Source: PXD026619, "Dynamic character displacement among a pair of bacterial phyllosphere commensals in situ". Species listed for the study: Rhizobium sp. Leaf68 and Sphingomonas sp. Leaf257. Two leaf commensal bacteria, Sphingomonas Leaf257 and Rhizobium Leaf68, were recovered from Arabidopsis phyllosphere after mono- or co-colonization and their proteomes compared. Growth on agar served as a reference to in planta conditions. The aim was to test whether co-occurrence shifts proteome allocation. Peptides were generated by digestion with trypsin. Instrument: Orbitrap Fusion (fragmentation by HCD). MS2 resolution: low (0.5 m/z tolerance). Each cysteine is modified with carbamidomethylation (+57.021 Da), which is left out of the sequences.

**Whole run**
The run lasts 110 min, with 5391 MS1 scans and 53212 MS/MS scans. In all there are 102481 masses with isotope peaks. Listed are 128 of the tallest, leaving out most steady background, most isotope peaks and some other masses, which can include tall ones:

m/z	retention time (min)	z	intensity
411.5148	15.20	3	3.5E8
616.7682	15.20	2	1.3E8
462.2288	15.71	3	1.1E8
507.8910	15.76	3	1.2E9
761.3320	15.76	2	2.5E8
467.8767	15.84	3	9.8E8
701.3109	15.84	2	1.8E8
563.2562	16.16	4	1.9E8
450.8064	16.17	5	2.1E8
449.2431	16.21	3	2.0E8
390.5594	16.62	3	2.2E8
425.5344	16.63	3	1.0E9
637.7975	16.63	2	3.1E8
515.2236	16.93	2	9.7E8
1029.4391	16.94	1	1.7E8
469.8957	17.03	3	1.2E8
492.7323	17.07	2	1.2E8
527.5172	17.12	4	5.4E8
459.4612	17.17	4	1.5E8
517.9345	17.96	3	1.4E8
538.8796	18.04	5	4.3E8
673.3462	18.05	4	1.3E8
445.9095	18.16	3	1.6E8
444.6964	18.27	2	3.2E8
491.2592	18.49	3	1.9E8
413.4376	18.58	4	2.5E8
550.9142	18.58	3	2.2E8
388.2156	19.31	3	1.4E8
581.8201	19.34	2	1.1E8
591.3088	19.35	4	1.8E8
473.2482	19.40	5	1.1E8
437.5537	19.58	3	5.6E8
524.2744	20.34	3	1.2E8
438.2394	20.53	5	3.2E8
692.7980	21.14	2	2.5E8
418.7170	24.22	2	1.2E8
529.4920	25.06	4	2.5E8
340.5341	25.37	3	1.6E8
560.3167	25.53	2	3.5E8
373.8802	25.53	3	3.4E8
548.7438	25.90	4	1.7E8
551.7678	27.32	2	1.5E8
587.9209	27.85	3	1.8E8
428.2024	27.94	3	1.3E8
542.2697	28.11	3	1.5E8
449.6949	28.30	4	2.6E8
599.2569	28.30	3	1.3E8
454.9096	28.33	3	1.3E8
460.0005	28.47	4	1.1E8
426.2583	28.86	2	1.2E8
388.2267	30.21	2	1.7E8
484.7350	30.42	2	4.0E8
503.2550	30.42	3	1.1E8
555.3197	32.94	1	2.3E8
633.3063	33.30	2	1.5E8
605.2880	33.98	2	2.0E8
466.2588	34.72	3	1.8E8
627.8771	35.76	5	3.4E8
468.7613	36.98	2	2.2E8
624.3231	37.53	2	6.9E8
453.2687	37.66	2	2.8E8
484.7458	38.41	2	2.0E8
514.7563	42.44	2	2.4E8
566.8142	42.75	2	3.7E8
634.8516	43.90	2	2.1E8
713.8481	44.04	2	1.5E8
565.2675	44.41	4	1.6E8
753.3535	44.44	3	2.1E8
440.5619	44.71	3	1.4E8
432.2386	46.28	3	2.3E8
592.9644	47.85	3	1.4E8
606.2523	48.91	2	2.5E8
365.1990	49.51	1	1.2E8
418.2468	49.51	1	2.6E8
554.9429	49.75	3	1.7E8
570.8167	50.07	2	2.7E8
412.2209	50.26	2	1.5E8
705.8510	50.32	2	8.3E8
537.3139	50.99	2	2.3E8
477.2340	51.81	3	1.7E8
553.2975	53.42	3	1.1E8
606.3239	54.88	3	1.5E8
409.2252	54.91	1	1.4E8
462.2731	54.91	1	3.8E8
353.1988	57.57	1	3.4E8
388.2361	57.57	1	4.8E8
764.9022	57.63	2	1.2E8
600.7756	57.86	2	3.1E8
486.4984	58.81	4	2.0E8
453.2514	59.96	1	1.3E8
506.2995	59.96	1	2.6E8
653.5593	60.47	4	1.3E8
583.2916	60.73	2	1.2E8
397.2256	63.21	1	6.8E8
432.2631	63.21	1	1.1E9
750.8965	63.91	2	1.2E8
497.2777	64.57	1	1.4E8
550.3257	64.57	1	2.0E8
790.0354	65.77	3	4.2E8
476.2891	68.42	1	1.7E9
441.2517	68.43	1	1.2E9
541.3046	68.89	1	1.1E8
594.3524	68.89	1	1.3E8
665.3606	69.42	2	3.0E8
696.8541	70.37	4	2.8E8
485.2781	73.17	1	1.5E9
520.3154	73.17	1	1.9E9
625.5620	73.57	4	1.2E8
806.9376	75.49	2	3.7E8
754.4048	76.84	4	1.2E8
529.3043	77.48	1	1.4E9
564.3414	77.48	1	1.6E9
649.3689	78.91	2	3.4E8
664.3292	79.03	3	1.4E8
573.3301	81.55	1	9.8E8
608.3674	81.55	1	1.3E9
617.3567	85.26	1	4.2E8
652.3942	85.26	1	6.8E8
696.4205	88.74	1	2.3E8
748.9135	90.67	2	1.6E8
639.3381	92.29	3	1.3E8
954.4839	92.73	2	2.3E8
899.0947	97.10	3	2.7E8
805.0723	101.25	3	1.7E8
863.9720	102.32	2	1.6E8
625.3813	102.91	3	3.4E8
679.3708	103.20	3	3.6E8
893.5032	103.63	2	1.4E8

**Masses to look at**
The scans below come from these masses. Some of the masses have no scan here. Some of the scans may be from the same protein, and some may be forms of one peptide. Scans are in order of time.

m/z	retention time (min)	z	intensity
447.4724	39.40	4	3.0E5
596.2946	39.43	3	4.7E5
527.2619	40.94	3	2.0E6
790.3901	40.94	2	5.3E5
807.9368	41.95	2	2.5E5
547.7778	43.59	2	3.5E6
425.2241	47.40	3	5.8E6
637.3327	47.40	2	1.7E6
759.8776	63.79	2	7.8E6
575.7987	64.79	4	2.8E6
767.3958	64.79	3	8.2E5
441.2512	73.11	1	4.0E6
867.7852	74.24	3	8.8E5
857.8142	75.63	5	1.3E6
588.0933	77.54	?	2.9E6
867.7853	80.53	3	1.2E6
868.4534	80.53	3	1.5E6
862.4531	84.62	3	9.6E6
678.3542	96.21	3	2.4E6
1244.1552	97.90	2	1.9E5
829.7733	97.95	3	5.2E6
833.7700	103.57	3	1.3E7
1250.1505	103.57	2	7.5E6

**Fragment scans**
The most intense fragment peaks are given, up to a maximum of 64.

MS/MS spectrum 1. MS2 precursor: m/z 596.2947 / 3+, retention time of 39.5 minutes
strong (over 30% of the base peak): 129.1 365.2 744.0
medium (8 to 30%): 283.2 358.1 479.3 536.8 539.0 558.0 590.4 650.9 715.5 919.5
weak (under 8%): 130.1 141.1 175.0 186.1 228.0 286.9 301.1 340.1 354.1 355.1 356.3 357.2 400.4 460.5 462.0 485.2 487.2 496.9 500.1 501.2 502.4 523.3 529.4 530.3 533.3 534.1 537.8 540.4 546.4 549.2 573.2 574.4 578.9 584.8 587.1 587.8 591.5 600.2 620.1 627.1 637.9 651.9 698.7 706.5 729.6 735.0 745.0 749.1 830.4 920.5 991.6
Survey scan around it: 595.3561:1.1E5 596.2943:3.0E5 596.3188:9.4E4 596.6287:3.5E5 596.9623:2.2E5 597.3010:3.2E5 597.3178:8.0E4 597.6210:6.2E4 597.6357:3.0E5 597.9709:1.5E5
Shortlist:
1. DGKGEIDDIDNLGNRR - 99%
Assignments: y13++ at 744.0; y6++ at 365.2; y8++ at 479.3; y15+++ at 558.0; prec-H2O+++ at 590.4; y9++ at 536.8; y12++ or b7 at 715.5; y11++ at 650.9; b4 or b7++ at 358.1; b3-H2O at 283.2; b5 at 487.2; y6 at 729.6; b3 at 301.1; b8 at 830.4; b6 at 600.2; y4 at 502.4

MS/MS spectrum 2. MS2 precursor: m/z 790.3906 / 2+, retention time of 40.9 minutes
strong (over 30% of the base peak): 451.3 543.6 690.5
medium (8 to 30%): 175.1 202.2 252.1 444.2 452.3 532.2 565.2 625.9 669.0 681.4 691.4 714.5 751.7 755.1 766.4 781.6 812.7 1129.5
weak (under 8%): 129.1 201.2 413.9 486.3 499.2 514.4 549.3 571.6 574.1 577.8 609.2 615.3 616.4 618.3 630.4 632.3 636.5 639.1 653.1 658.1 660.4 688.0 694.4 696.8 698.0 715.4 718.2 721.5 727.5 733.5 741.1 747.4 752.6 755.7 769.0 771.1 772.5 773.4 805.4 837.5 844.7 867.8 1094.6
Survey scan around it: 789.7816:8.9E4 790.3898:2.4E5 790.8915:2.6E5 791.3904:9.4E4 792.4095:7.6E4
Shortlist:
1. AEEREQALSDIYR - 99%
Assignments: y11++ at 690.5; y3 at 451.3; prec-H2O++ at 781.6; y10++ at 625.9; y1 at 175.1; b10 at 1129.5; y11-H2O++ at 681.4; y12++ at 755.1; y6 at 766.4; y3 M+1 at 452.3; b10++ at 565.2; y7 at 837.5; b2 at 201.2; b4 at 486.3; b5 at 615.3; y9 at 1094.6; y4-NH3 at 549.3

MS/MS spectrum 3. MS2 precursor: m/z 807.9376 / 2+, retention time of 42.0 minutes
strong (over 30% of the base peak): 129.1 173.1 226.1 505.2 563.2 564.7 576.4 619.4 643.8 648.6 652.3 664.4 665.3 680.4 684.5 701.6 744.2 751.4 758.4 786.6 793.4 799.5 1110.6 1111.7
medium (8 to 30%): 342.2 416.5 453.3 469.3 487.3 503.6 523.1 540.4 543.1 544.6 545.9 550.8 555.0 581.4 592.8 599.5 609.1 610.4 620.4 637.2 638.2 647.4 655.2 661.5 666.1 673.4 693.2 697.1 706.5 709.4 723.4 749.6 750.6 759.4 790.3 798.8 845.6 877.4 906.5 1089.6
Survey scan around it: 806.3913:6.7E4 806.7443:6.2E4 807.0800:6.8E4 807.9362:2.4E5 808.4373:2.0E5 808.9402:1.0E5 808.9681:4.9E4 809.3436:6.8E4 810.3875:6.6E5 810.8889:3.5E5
Shortlist:
1. VNKYGFIETPYRK - 95%
Assignments: y11++ at 701.6; y1-H2O at 129.1; y4 at 563.2; y9 at 1110.6; b4 at 505.2; y12++ at 758.4; y6 at 793.4; y5 at 664.4; y9 M+1 at 1111.7; y7 at 906.5; b4-H2O at 487.3; prec-H2O++ at 798.8; y5-NH3 at 647.4; b3 at 342.2; b6 at 709.4

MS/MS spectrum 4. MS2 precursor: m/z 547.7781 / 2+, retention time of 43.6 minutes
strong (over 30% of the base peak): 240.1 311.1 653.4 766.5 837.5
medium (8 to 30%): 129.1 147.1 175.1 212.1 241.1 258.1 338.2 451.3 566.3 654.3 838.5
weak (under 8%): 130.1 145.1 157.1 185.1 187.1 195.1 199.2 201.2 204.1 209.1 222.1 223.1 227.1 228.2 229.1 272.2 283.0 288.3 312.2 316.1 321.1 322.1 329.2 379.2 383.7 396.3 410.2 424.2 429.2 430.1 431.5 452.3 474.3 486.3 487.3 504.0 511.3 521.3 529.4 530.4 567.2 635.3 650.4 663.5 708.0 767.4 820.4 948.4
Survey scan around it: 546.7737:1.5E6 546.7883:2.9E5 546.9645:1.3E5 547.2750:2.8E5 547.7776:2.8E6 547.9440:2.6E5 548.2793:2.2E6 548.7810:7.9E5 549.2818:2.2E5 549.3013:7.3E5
Relative to scan 2, the neutral mass is about 485.22 Da lighter. The peaks in common include scan 2's y1, y3, y6 and y7.
Shortlist:
1. EQALSDIYR - 99%
Assignments: y5 at 653.4; b3-H2O at 311.1; b2-H2O at 240.1; y7 at 837.5; y6 at 766.5; y3 at 451.3; y4 at 566.3; b2 at 258.1; y1 at 175.1; y5 M+1 at 654.3; y2 at 338.2; y7 M+1 at 838.5; y1-H2O at 157.1; y6 M+1 at 767.4; b3 at 329.2; y3 M+1 at 452.3; b4-H2O at 424.2; y5-H2O at 635.3; y7-NH3 at 820.4; b5-H2O at 511.3; y4 M+1 at 567.2

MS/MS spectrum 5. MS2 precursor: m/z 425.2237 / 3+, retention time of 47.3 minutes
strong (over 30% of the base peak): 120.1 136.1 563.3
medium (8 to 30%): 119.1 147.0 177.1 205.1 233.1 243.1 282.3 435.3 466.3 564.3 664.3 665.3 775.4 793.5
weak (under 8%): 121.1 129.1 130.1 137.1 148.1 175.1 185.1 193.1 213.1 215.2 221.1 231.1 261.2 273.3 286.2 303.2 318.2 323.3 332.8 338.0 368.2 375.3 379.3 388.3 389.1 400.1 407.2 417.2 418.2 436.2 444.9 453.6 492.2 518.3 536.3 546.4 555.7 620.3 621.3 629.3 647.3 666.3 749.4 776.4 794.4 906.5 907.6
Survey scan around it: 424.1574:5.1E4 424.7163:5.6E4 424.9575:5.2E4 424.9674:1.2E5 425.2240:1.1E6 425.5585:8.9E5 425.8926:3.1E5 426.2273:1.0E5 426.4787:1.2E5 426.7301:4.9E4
Relative to scan 3, this peptide measures about 341.21 Da lighter. Recurring here: scan 3's y4, y5, y6 and y7. Moved by the same mass: scan 3's b6 to 368.2 (b3 here).
Shortlist:
1. YGFIETPYRK - 99%
Assignments: immonium Y at 136.1; y4 at 563.3; immonium F at 120.1; y6 at 793.5; y5 at 664.3; y1 at 147.0; y4++ at 282.3; y6-H2O at 775.4; y3 at 466.3; b2 at 221.1; y6 M+1 at 794.4; y7 at 906.5; b3 at 368.2; a2 at 193.1; y5++ at 332.8; y2 at 303.2; y1-H2O at 129.1; y2-NH3 at 286.2; y7 M+1 at 907.6

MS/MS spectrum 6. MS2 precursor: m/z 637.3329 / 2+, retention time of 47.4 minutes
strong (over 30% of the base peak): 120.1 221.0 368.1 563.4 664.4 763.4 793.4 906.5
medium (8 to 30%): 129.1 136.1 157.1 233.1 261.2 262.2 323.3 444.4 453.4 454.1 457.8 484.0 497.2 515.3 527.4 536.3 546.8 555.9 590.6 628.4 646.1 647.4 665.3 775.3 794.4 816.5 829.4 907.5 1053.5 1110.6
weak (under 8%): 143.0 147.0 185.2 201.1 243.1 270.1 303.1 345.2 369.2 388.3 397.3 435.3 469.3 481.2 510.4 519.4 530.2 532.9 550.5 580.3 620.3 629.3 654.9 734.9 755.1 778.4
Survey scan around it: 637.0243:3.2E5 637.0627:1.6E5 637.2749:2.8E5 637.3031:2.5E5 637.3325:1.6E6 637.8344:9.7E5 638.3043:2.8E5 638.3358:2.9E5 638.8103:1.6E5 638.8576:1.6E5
Same neutral mass as scan 5, in a different charge state and at about the same time. Shared peaks include that scan's b2, b3, y1, y2, y4, y5, y6 and y7.
Shortlist:
1. YGFIETPYRK - 99%
Assignments: y6 at 793.4; immonium F at 120.1; y4 at 563.4; y5 at 664.4; b3 at 368.1; y7 at 906.5; b2 at 221.0; y8++ at 527.4; y6 M+1 at 794.4; y5 M+1 at 665.3; prec-H2O++ at 628.4; y6-H2O at 775.3; y7 M+1 at 907.5; y9-H2O++ at 546.8; y1-H2O at 129.1; y8 at 1053.5; y9 at 1110.6; y2 at 303.1; b3 M+1 at 369.2; b4 at 481.2; y6-H2O++ at 388.3; y1 at 147.0; y6++ at 397.3

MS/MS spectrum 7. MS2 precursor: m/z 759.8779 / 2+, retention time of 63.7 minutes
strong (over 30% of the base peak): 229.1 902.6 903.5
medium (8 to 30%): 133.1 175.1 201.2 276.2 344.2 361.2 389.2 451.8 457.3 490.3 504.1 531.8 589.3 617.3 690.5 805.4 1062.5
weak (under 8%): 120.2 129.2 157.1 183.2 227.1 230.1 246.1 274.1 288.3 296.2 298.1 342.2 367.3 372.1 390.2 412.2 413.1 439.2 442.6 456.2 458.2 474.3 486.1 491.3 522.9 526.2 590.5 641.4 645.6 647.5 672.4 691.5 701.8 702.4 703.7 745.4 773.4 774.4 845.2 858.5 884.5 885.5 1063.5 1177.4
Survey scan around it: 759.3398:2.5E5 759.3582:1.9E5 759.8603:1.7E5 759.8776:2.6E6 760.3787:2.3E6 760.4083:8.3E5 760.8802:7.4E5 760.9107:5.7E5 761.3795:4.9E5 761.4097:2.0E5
Shortlist:
1. LDLDCPDTVTTLR - 99%
Assignments: y8 at 902.6; b2 at 229.1; y8 M+1 at 903.5; y4 at 490.3; y9++ at 531.8; y3 at 389.2; y9 at 1062.5; b4 at 457.3; y6 at 690.5; a2 at 201.2; y5 at 589.3; y7 at 805.4; b5 at 617.3; y8++ at 451.8; y1 at 175.1; b3 at 342.2; y9 M+1 at 1063.5; b4-H2O at 439.2; y3 M+1 at 390.2; y2 at 288.3; y4 M+1 at 491.3; y8-NH3 at 885.5; y1-H2O at 157.1; y3-NH3 at 372.1; b4 M+1 at 458.2; y8-H2O at 884.5; y5 M+1 at 590.5; y6-H2O at 672.4; y6 M+1 at 691.5

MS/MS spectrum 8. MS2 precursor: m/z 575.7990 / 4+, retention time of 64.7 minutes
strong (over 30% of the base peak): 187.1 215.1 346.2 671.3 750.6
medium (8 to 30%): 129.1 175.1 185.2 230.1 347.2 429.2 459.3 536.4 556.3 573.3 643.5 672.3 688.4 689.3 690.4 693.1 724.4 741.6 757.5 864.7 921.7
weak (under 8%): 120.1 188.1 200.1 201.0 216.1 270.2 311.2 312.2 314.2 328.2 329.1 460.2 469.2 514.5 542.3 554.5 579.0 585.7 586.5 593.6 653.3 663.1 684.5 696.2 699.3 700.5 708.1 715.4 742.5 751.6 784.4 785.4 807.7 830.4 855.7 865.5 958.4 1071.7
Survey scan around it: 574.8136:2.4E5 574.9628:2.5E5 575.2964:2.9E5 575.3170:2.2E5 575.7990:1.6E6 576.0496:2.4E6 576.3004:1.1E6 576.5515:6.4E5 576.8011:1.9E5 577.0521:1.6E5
Shortlist:
1. TLVDLKDGKGEIDDIDNLGNR - 99%
Assignments: y3 at 346.2; a2 at 187.1; b14++ at 750.6; b2 at 215.1; b19+++ or y6-NH3 at 671.3; y5 at 573.3; y4 at 459.3; y6 at 688.4; b16++ at 864.7; y1 at 175.1; y5-NH3 at 556.3; y6 M+1 at 689.3; b13++ at 693.1; b14-H2O++ at 741.6; y4++ at 230.1; a7 at 757.5; b4 at 429.2; b17++ at 921.7; y3-NH3 at 329.1; b5 at 542.3; b3 at 314.2; y7-NH3 at 784.4; y3-H2O at 328.2; y4 M+1 at 460.2; b11++ at 579.0

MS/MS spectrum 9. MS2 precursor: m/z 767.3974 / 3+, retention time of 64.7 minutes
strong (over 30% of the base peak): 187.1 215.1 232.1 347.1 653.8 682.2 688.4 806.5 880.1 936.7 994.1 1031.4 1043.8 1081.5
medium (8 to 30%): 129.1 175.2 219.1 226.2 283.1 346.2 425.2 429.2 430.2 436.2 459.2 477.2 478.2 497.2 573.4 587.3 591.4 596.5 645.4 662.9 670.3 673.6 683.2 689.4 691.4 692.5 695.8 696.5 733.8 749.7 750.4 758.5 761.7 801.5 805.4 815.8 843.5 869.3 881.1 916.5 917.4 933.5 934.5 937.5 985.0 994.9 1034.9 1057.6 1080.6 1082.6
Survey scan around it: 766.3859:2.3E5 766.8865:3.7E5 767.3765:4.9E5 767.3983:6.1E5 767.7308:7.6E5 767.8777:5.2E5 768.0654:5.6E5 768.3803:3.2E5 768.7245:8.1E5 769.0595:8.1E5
The same neutral mass as scan 8, in a different charge state and at about the same time. Recurring here: scan 8's b2, b4, b14++, y1, y3, y4, y5 and y6.
Shortlist:
1. TLVDLKDGKGEIDDIDNLGNR - 99%
Assignments: a2 at 187.1; b2 at 215.1; y19++ at 1043.8; y17++ at 936.7; y6 at 688.4; y18++ at 994.1; y9 at 1031.4; y16++ at 880.1; y5 at 573.4; y8 at 916.5; y3 at 346.2; prec-H2O+++ at 761.7; y7 at 801.5; y14++ at 758.5; b4 at 429.2; y4 at 459.2; y6 M+1 at 689.4; b14++ at 750.4; y16+++ at 587.3; y6-H2O or b6 at 670.3; y1 at 175.2

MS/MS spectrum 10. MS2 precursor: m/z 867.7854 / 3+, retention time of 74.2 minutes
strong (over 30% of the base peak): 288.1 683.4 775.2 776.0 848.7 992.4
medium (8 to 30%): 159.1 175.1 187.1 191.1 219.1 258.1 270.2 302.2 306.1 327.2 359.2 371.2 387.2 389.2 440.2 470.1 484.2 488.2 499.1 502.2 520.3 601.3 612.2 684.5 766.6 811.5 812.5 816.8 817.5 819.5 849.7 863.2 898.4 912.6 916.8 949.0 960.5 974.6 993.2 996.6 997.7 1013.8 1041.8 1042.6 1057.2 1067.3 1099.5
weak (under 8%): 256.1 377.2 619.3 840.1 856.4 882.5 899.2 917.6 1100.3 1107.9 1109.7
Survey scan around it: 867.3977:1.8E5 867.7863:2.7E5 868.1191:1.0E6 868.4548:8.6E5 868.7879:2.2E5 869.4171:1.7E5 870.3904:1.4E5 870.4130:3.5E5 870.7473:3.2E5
Shortlist:
1. MSSVDVSTVM[Oxidation]PNDLINAKPAVAAVR - 99%
Assignments: y15++ at 775.2; y19++ at 992.4; y7 at 683.4; y16++ at 848.7; b3-H2O at 288.1; y17++ at 898.4; y7 M+1 at 684.5; y10 at 996.6; b5 at 520.3; y21++ at 1099.5; b5-H2O at 502.2; y8 at 811.5; b2 at 219.1; b4-H2O at 387.2; y20++ at 1041.8; y1 at 175.1; a2 at 191.1; y10 M+1 at 997.7; b3 at 306.1; y12++ at 612.2; y8 M+1 at 812.5; b6-H2O at 601.3; y3-H2O at 327.2; y11 at 1109.7; a4 at 377.2; y2-H2O at 256.1; y9 at 882.5; b6 at 619.3

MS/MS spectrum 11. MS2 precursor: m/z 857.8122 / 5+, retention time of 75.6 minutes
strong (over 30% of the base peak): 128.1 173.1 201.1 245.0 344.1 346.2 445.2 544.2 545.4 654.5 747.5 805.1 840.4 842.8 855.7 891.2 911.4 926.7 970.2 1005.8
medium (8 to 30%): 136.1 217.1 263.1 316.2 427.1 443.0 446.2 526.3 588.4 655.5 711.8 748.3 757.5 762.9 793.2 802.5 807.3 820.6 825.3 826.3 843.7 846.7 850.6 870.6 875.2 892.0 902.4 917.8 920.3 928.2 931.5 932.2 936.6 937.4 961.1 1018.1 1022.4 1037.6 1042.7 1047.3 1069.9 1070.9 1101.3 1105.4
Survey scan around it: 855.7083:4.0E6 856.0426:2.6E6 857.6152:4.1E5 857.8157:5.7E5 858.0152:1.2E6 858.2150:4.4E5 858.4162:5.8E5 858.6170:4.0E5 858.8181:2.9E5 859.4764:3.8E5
Shortlist:
1. VTDEVVYLSAM[Oxidation]EEQKHTVAQASAATDADNRFTEDLVSAR as its M+1 isotope - 55%
2. VTDEVVYLSAM[Oxidation]EEQKHTVAQ[Deamidated]ASAATDADNRFTEDLVSAR - 35%
3. VTDEVVYLSAM[Oxidation]EEQ[Deamidated]KHTVAQASAATDADNRFTEDLVSAR - 5%
Either deamidation, or the instrument picked a heavier isotope.
Assignments (top candidate): y13++ at 747.5; y11++ at 654.5; y15++ at 855.7; a2 at 173.1; y18++ at 970.2; y14++ at 805.1; b4 at 445.2; y16++ at 891.2; b2 at 201.1; y19++ at 1005.8; y17++ at 926.7; b5 at 544.2; y20++ or y29+++ at 1069.9; y12++ at 711.8; b4 M+1 at 446.2; y21++ at 1105.4; b3 at 316.2; immonium Y at 136.1; y9 at 1037.6; b4-H2O at 427.1

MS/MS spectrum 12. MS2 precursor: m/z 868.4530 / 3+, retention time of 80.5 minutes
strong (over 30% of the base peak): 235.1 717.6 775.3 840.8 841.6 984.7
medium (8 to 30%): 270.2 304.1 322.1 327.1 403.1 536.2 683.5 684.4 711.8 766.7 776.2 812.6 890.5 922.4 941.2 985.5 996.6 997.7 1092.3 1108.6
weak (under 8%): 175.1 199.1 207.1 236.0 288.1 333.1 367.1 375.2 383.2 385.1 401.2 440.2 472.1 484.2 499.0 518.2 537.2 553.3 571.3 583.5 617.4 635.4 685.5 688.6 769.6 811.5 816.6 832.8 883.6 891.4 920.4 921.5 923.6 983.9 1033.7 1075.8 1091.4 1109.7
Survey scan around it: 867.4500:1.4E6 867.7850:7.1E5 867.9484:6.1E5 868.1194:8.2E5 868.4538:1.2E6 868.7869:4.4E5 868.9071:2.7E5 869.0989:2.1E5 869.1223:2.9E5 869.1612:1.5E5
Shortlist:
1. M[Oxidation]SSVDVSTVMPNDLINAKPAVAAVR as its M+2 isotope - 85%
2. M[Oxidation]SSVDVSTVMPN[Deamidated]DLINAKPAVAAVR as its M+1 isotope - 10%
Either deamidation, or the instrument picked a heavier isotope.
Assignments (top candidate): y15++ at 775.3; y14-H2O++ at 717.6; y16++ at 840.8; b2 at 235.1; y7 at 683.5; b3-H2O at 304.1; y17++ at 890.5; b4-H2O at 403.1; y10 at 996.6; b5 at 536.2; b9 at 922.4; b3 at 322.1; y8 at 811.5; a2 at 207.1; y21++ at 1091.4; b5-H2O at 518.2; b6 at 635.4; y1 at 175.1; y20++ at 1033.7; y10++ at 499.0; b5 M+1 at 537.2

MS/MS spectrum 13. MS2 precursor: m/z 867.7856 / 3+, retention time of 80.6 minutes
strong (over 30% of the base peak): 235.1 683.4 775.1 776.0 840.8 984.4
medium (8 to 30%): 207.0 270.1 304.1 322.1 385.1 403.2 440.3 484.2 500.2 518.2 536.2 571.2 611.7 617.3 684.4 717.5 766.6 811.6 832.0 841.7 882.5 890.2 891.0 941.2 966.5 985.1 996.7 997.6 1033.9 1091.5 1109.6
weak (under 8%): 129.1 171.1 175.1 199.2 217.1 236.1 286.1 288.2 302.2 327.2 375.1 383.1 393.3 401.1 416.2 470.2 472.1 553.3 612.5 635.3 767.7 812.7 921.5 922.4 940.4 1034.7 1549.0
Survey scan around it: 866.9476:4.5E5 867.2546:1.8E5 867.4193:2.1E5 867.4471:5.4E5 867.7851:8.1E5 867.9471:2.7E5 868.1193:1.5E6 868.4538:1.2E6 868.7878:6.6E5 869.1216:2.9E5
The same precursor as scan 10, but 6 min later. A modification may sit on another residue here, which would move the fragments between the two sites. Shared peaks include scan 10's y1, y7, y8, y9, y10, y12++ and y15++.
Shortlist:
1. M[Oxidation]SSVDVSTVMPNDLINAKPAVAAVR - 99%
Assignments: y15++ at 775.1; y16++ at 840.8; y19++ at 984.4; b2 at 235.1; y7 at 683.4; y21++ at 1091.5; b4-H2O at 403.2; y7 M+1 at 684.4; y14-H2O++ at 717.5; y20++ at 1033.9; y10 at 996.7; b3-H2O at 304.1; y17++ at 890.2; b5 at 536.2; b5-H2O at 518.2; y8 at 811.6; b3 at 322.1; a2 at 207.0; y12++ at 611.7; b6-H2O at 617.3; y9 at 882.5; b2-H2O at 217.1; b6 at 635.3; y3-H2O at 327.2; b9 at 922.4; y4 at 416.2; y8 M+1 at 812.7; y15 at 1549.0; a4 at 393.3; y1 at 175.1

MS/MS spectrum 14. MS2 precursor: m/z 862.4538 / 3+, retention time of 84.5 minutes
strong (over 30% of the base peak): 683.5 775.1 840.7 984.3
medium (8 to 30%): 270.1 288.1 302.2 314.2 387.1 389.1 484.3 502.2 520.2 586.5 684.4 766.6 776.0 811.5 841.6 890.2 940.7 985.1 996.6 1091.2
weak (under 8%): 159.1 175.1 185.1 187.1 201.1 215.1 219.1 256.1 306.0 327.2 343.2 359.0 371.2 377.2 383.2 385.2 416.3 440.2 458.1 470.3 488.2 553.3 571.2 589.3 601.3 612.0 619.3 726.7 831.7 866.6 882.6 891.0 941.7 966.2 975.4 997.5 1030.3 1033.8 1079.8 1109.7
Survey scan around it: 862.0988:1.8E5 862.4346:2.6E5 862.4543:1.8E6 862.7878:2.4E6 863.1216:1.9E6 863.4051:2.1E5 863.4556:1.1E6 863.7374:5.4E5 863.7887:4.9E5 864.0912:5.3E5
Against scan 10, the neutral mass is about 15.99 Da lighter. Recurring here: that scan's y1, y7, y8, y9, y10, y11, y12++ and y15++. Shifted by that mass, divided by the ion's charge: scan 10's y16++ to 840.7, y17++ to 890.2, y19++ to 984.3, y20++ to 1033.8, y21++ to 1091.2.
Shortlist:
1. MSSVDVSTVMPNDLINAKPAVAAVR - 99%
Assignments: y15++ at 775.1; y16++ at 840.7; y19++ at 984.3; y7 at 683.5; y18++ at 940.7; b3-H2O at 288.1; y17++ at 890.2; y10 at 996.6; y7 M+1 at 684.4; b5 at 520.2; b4-H2O at 387.1; y6 at 586.5; y21++ at 1091.2; b5-H2O at 502.2; y8 at 811.5; y20++ at 1033.8; y10 M+1 at 997.5; b3 at 306.0; b2 at 219.1; y12++ at 612.0; y1 at 175.1; b2-H2O at 201.1; y9 at 882.6; b6-H2O at 601.3; y4 at 416.3; y14++ at 726.7; a4 at 377.2; b6 at 619.3; y11 at 1109.7

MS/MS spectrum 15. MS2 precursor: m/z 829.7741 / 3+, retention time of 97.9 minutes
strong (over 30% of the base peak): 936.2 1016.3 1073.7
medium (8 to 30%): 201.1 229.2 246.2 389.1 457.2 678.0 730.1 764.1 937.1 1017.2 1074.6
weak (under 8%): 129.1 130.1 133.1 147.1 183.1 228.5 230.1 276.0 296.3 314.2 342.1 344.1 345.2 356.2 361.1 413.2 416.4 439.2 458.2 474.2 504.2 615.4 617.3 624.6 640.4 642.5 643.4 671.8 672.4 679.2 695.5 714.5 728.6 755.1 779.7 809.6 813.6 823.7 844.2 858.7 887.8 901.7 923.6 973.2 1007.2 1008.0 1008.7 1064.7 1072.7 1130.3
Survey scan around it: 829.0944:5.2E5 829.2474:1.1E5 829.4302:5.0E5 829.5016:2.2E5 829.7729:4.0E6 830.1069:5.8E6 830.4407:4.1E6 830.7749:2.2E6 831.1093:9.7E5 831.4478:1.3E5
Against scan 7, this peptide measures about 968.56 Da heavier. The peaks in common include scan 7's b3, b4 and b5. Shifted by that mass, divided by the ion's charge: that scan's y8++ to 936.2 (y17++ here), y9++ to 1016.3 (y18++ here).
Shortlist:
1. LDLDCPDTVTTLRTEDILAVVK - 99%
Assignments: y17++ at 936.2; y18++ at 1016.3; y19++ at 1073.7; b2 or y2-NH3 at 229.2; y18+++ at 678.0; a2 at 201.1; y13++ at 730.1; b4 at 457.2; y2 at 246.2; y6 at 642.5; b3 at 342.1; y1 at 147.1; b4-H2O at 439.2; b5 at 617.3; b16++ at 923.6; y4 at 416.4; a3 at 314.2; b4 M+1 at 458.2; y6 M+1 at 643.4

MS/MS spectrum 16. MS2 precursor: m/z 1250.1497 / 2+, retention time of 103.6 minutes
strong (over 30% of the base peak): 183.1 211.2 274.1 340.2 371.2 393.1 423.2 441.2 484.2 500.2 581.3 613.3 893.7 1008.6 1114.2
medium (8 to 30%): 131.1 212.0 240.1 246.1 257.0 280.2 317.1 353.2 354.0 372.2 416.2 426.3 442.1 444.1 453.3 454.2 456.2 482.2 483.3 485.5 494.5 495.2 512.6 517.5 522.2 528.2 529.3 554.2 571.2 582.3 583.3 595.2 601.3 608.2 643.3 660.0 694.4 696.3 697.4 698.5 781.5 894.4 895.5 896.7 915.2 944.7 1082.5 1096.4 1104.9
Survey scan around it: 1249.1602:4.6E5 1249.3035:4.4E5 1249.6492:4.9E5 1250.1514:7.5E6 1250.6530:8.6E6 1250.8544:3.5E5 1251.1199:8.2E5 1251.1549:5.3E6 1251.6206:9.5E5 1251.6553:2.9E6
Shortlist:
1. ICPIETPEGPNIGLINSLSTFAR - 99%
Assignments: b2 at 274.1; y5 at 581.3; b3 at 371.2; y17++ at 893.7; b4 at 484.2; y3 at 393.1; y9 at 1008.6; b5 at 613.3; b6-H2O at 696.3; a2 or y2 at 246.1; a4 at 456.2; y6 at 694.4; b6-H2O M+1 at 697.4; b5-H2O at 595.2; y7 at 781.5; b3 M+1 at 372.2; b3-H2O at 353.2; y5 M+1 at 582.3; y8 at 895.5

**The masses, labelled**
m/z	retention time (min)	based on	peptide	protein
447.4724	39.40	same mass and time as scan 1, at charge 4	DGKGEIDDIDNLGNRR	rpoB
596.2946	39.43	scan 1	DGKGEIDDIDNLGNRR	rpoB
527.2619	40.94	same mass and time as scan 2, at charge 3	AEEREQALSDIYR	rpoB
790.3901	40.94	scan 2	AEEREQALSDIYR	rpoB
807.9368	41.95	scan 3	VNKYGFIETPYRK	rpoB
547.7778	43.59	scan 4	EQALSDIYR	rpoB
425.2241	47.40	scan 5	YGFIETPYRK	rpoB
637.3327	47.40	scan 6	YGFIETPYRK	rpoB
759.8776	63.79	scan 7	LDLDCPDTVTTLR	rpoB
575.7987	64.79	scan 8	TLVDLKDGKGEIDDIDNLGNR	rpoB
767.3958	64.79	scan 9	TLVDLKDGKGEIDDIDNLGNR	rpoB
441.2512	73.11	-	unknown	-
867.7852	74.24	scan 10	MSSVDVSTVM[Oxidation]PNDLINAKPAVAAVR	rpoB
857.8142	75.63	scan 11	VTDEVVYLSAM[Oxidation]EEQKHTVAQASAATDADNRFTEDLVSAR as its M+1 isotope (uncertain)	rpoB
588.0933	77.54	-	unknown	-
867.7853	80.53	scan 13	M[Oxidation]SSVDVSTVMPNDLINAKPAVAAVR	rpoB
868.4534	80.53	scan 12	M[Oxidation]SSVDVSTVMPNDLINAKPAVAAVR as its M+2 isotope	rpoB
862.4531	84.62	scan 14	MSSVDVSTVMPNDLINAKPAVAAVR	rpoB
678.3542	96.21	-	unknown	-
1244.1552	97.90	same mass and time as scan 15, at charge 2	LDLDCPDTVTTLRTEDILAVVK	rpoB
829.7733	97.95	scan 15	LDLDCPDTVTTLRTEDILAVVK	rpoB
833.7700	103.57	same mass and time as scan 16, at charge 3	ICPIETPEGPNIGLINSLSTFAR	rpoB
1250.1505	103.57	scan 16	ICPIETPEGPNIGLINSLSTFAR	rpoB

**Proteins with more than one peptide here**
- Scans 1, 2, 3, 4, 5, 6, 7, 8, 9, 10, 11, 12, 13, 14, 15 and 16: 11 peptides of DNA-directed RNA polymerase subunit beta (rpoB, A0ABU5LLR7, Sphingomonas sanguinis). These scans cover residues 375-387, 428-471, 498-522, 577-612 and 618-656 of its 1392 residues.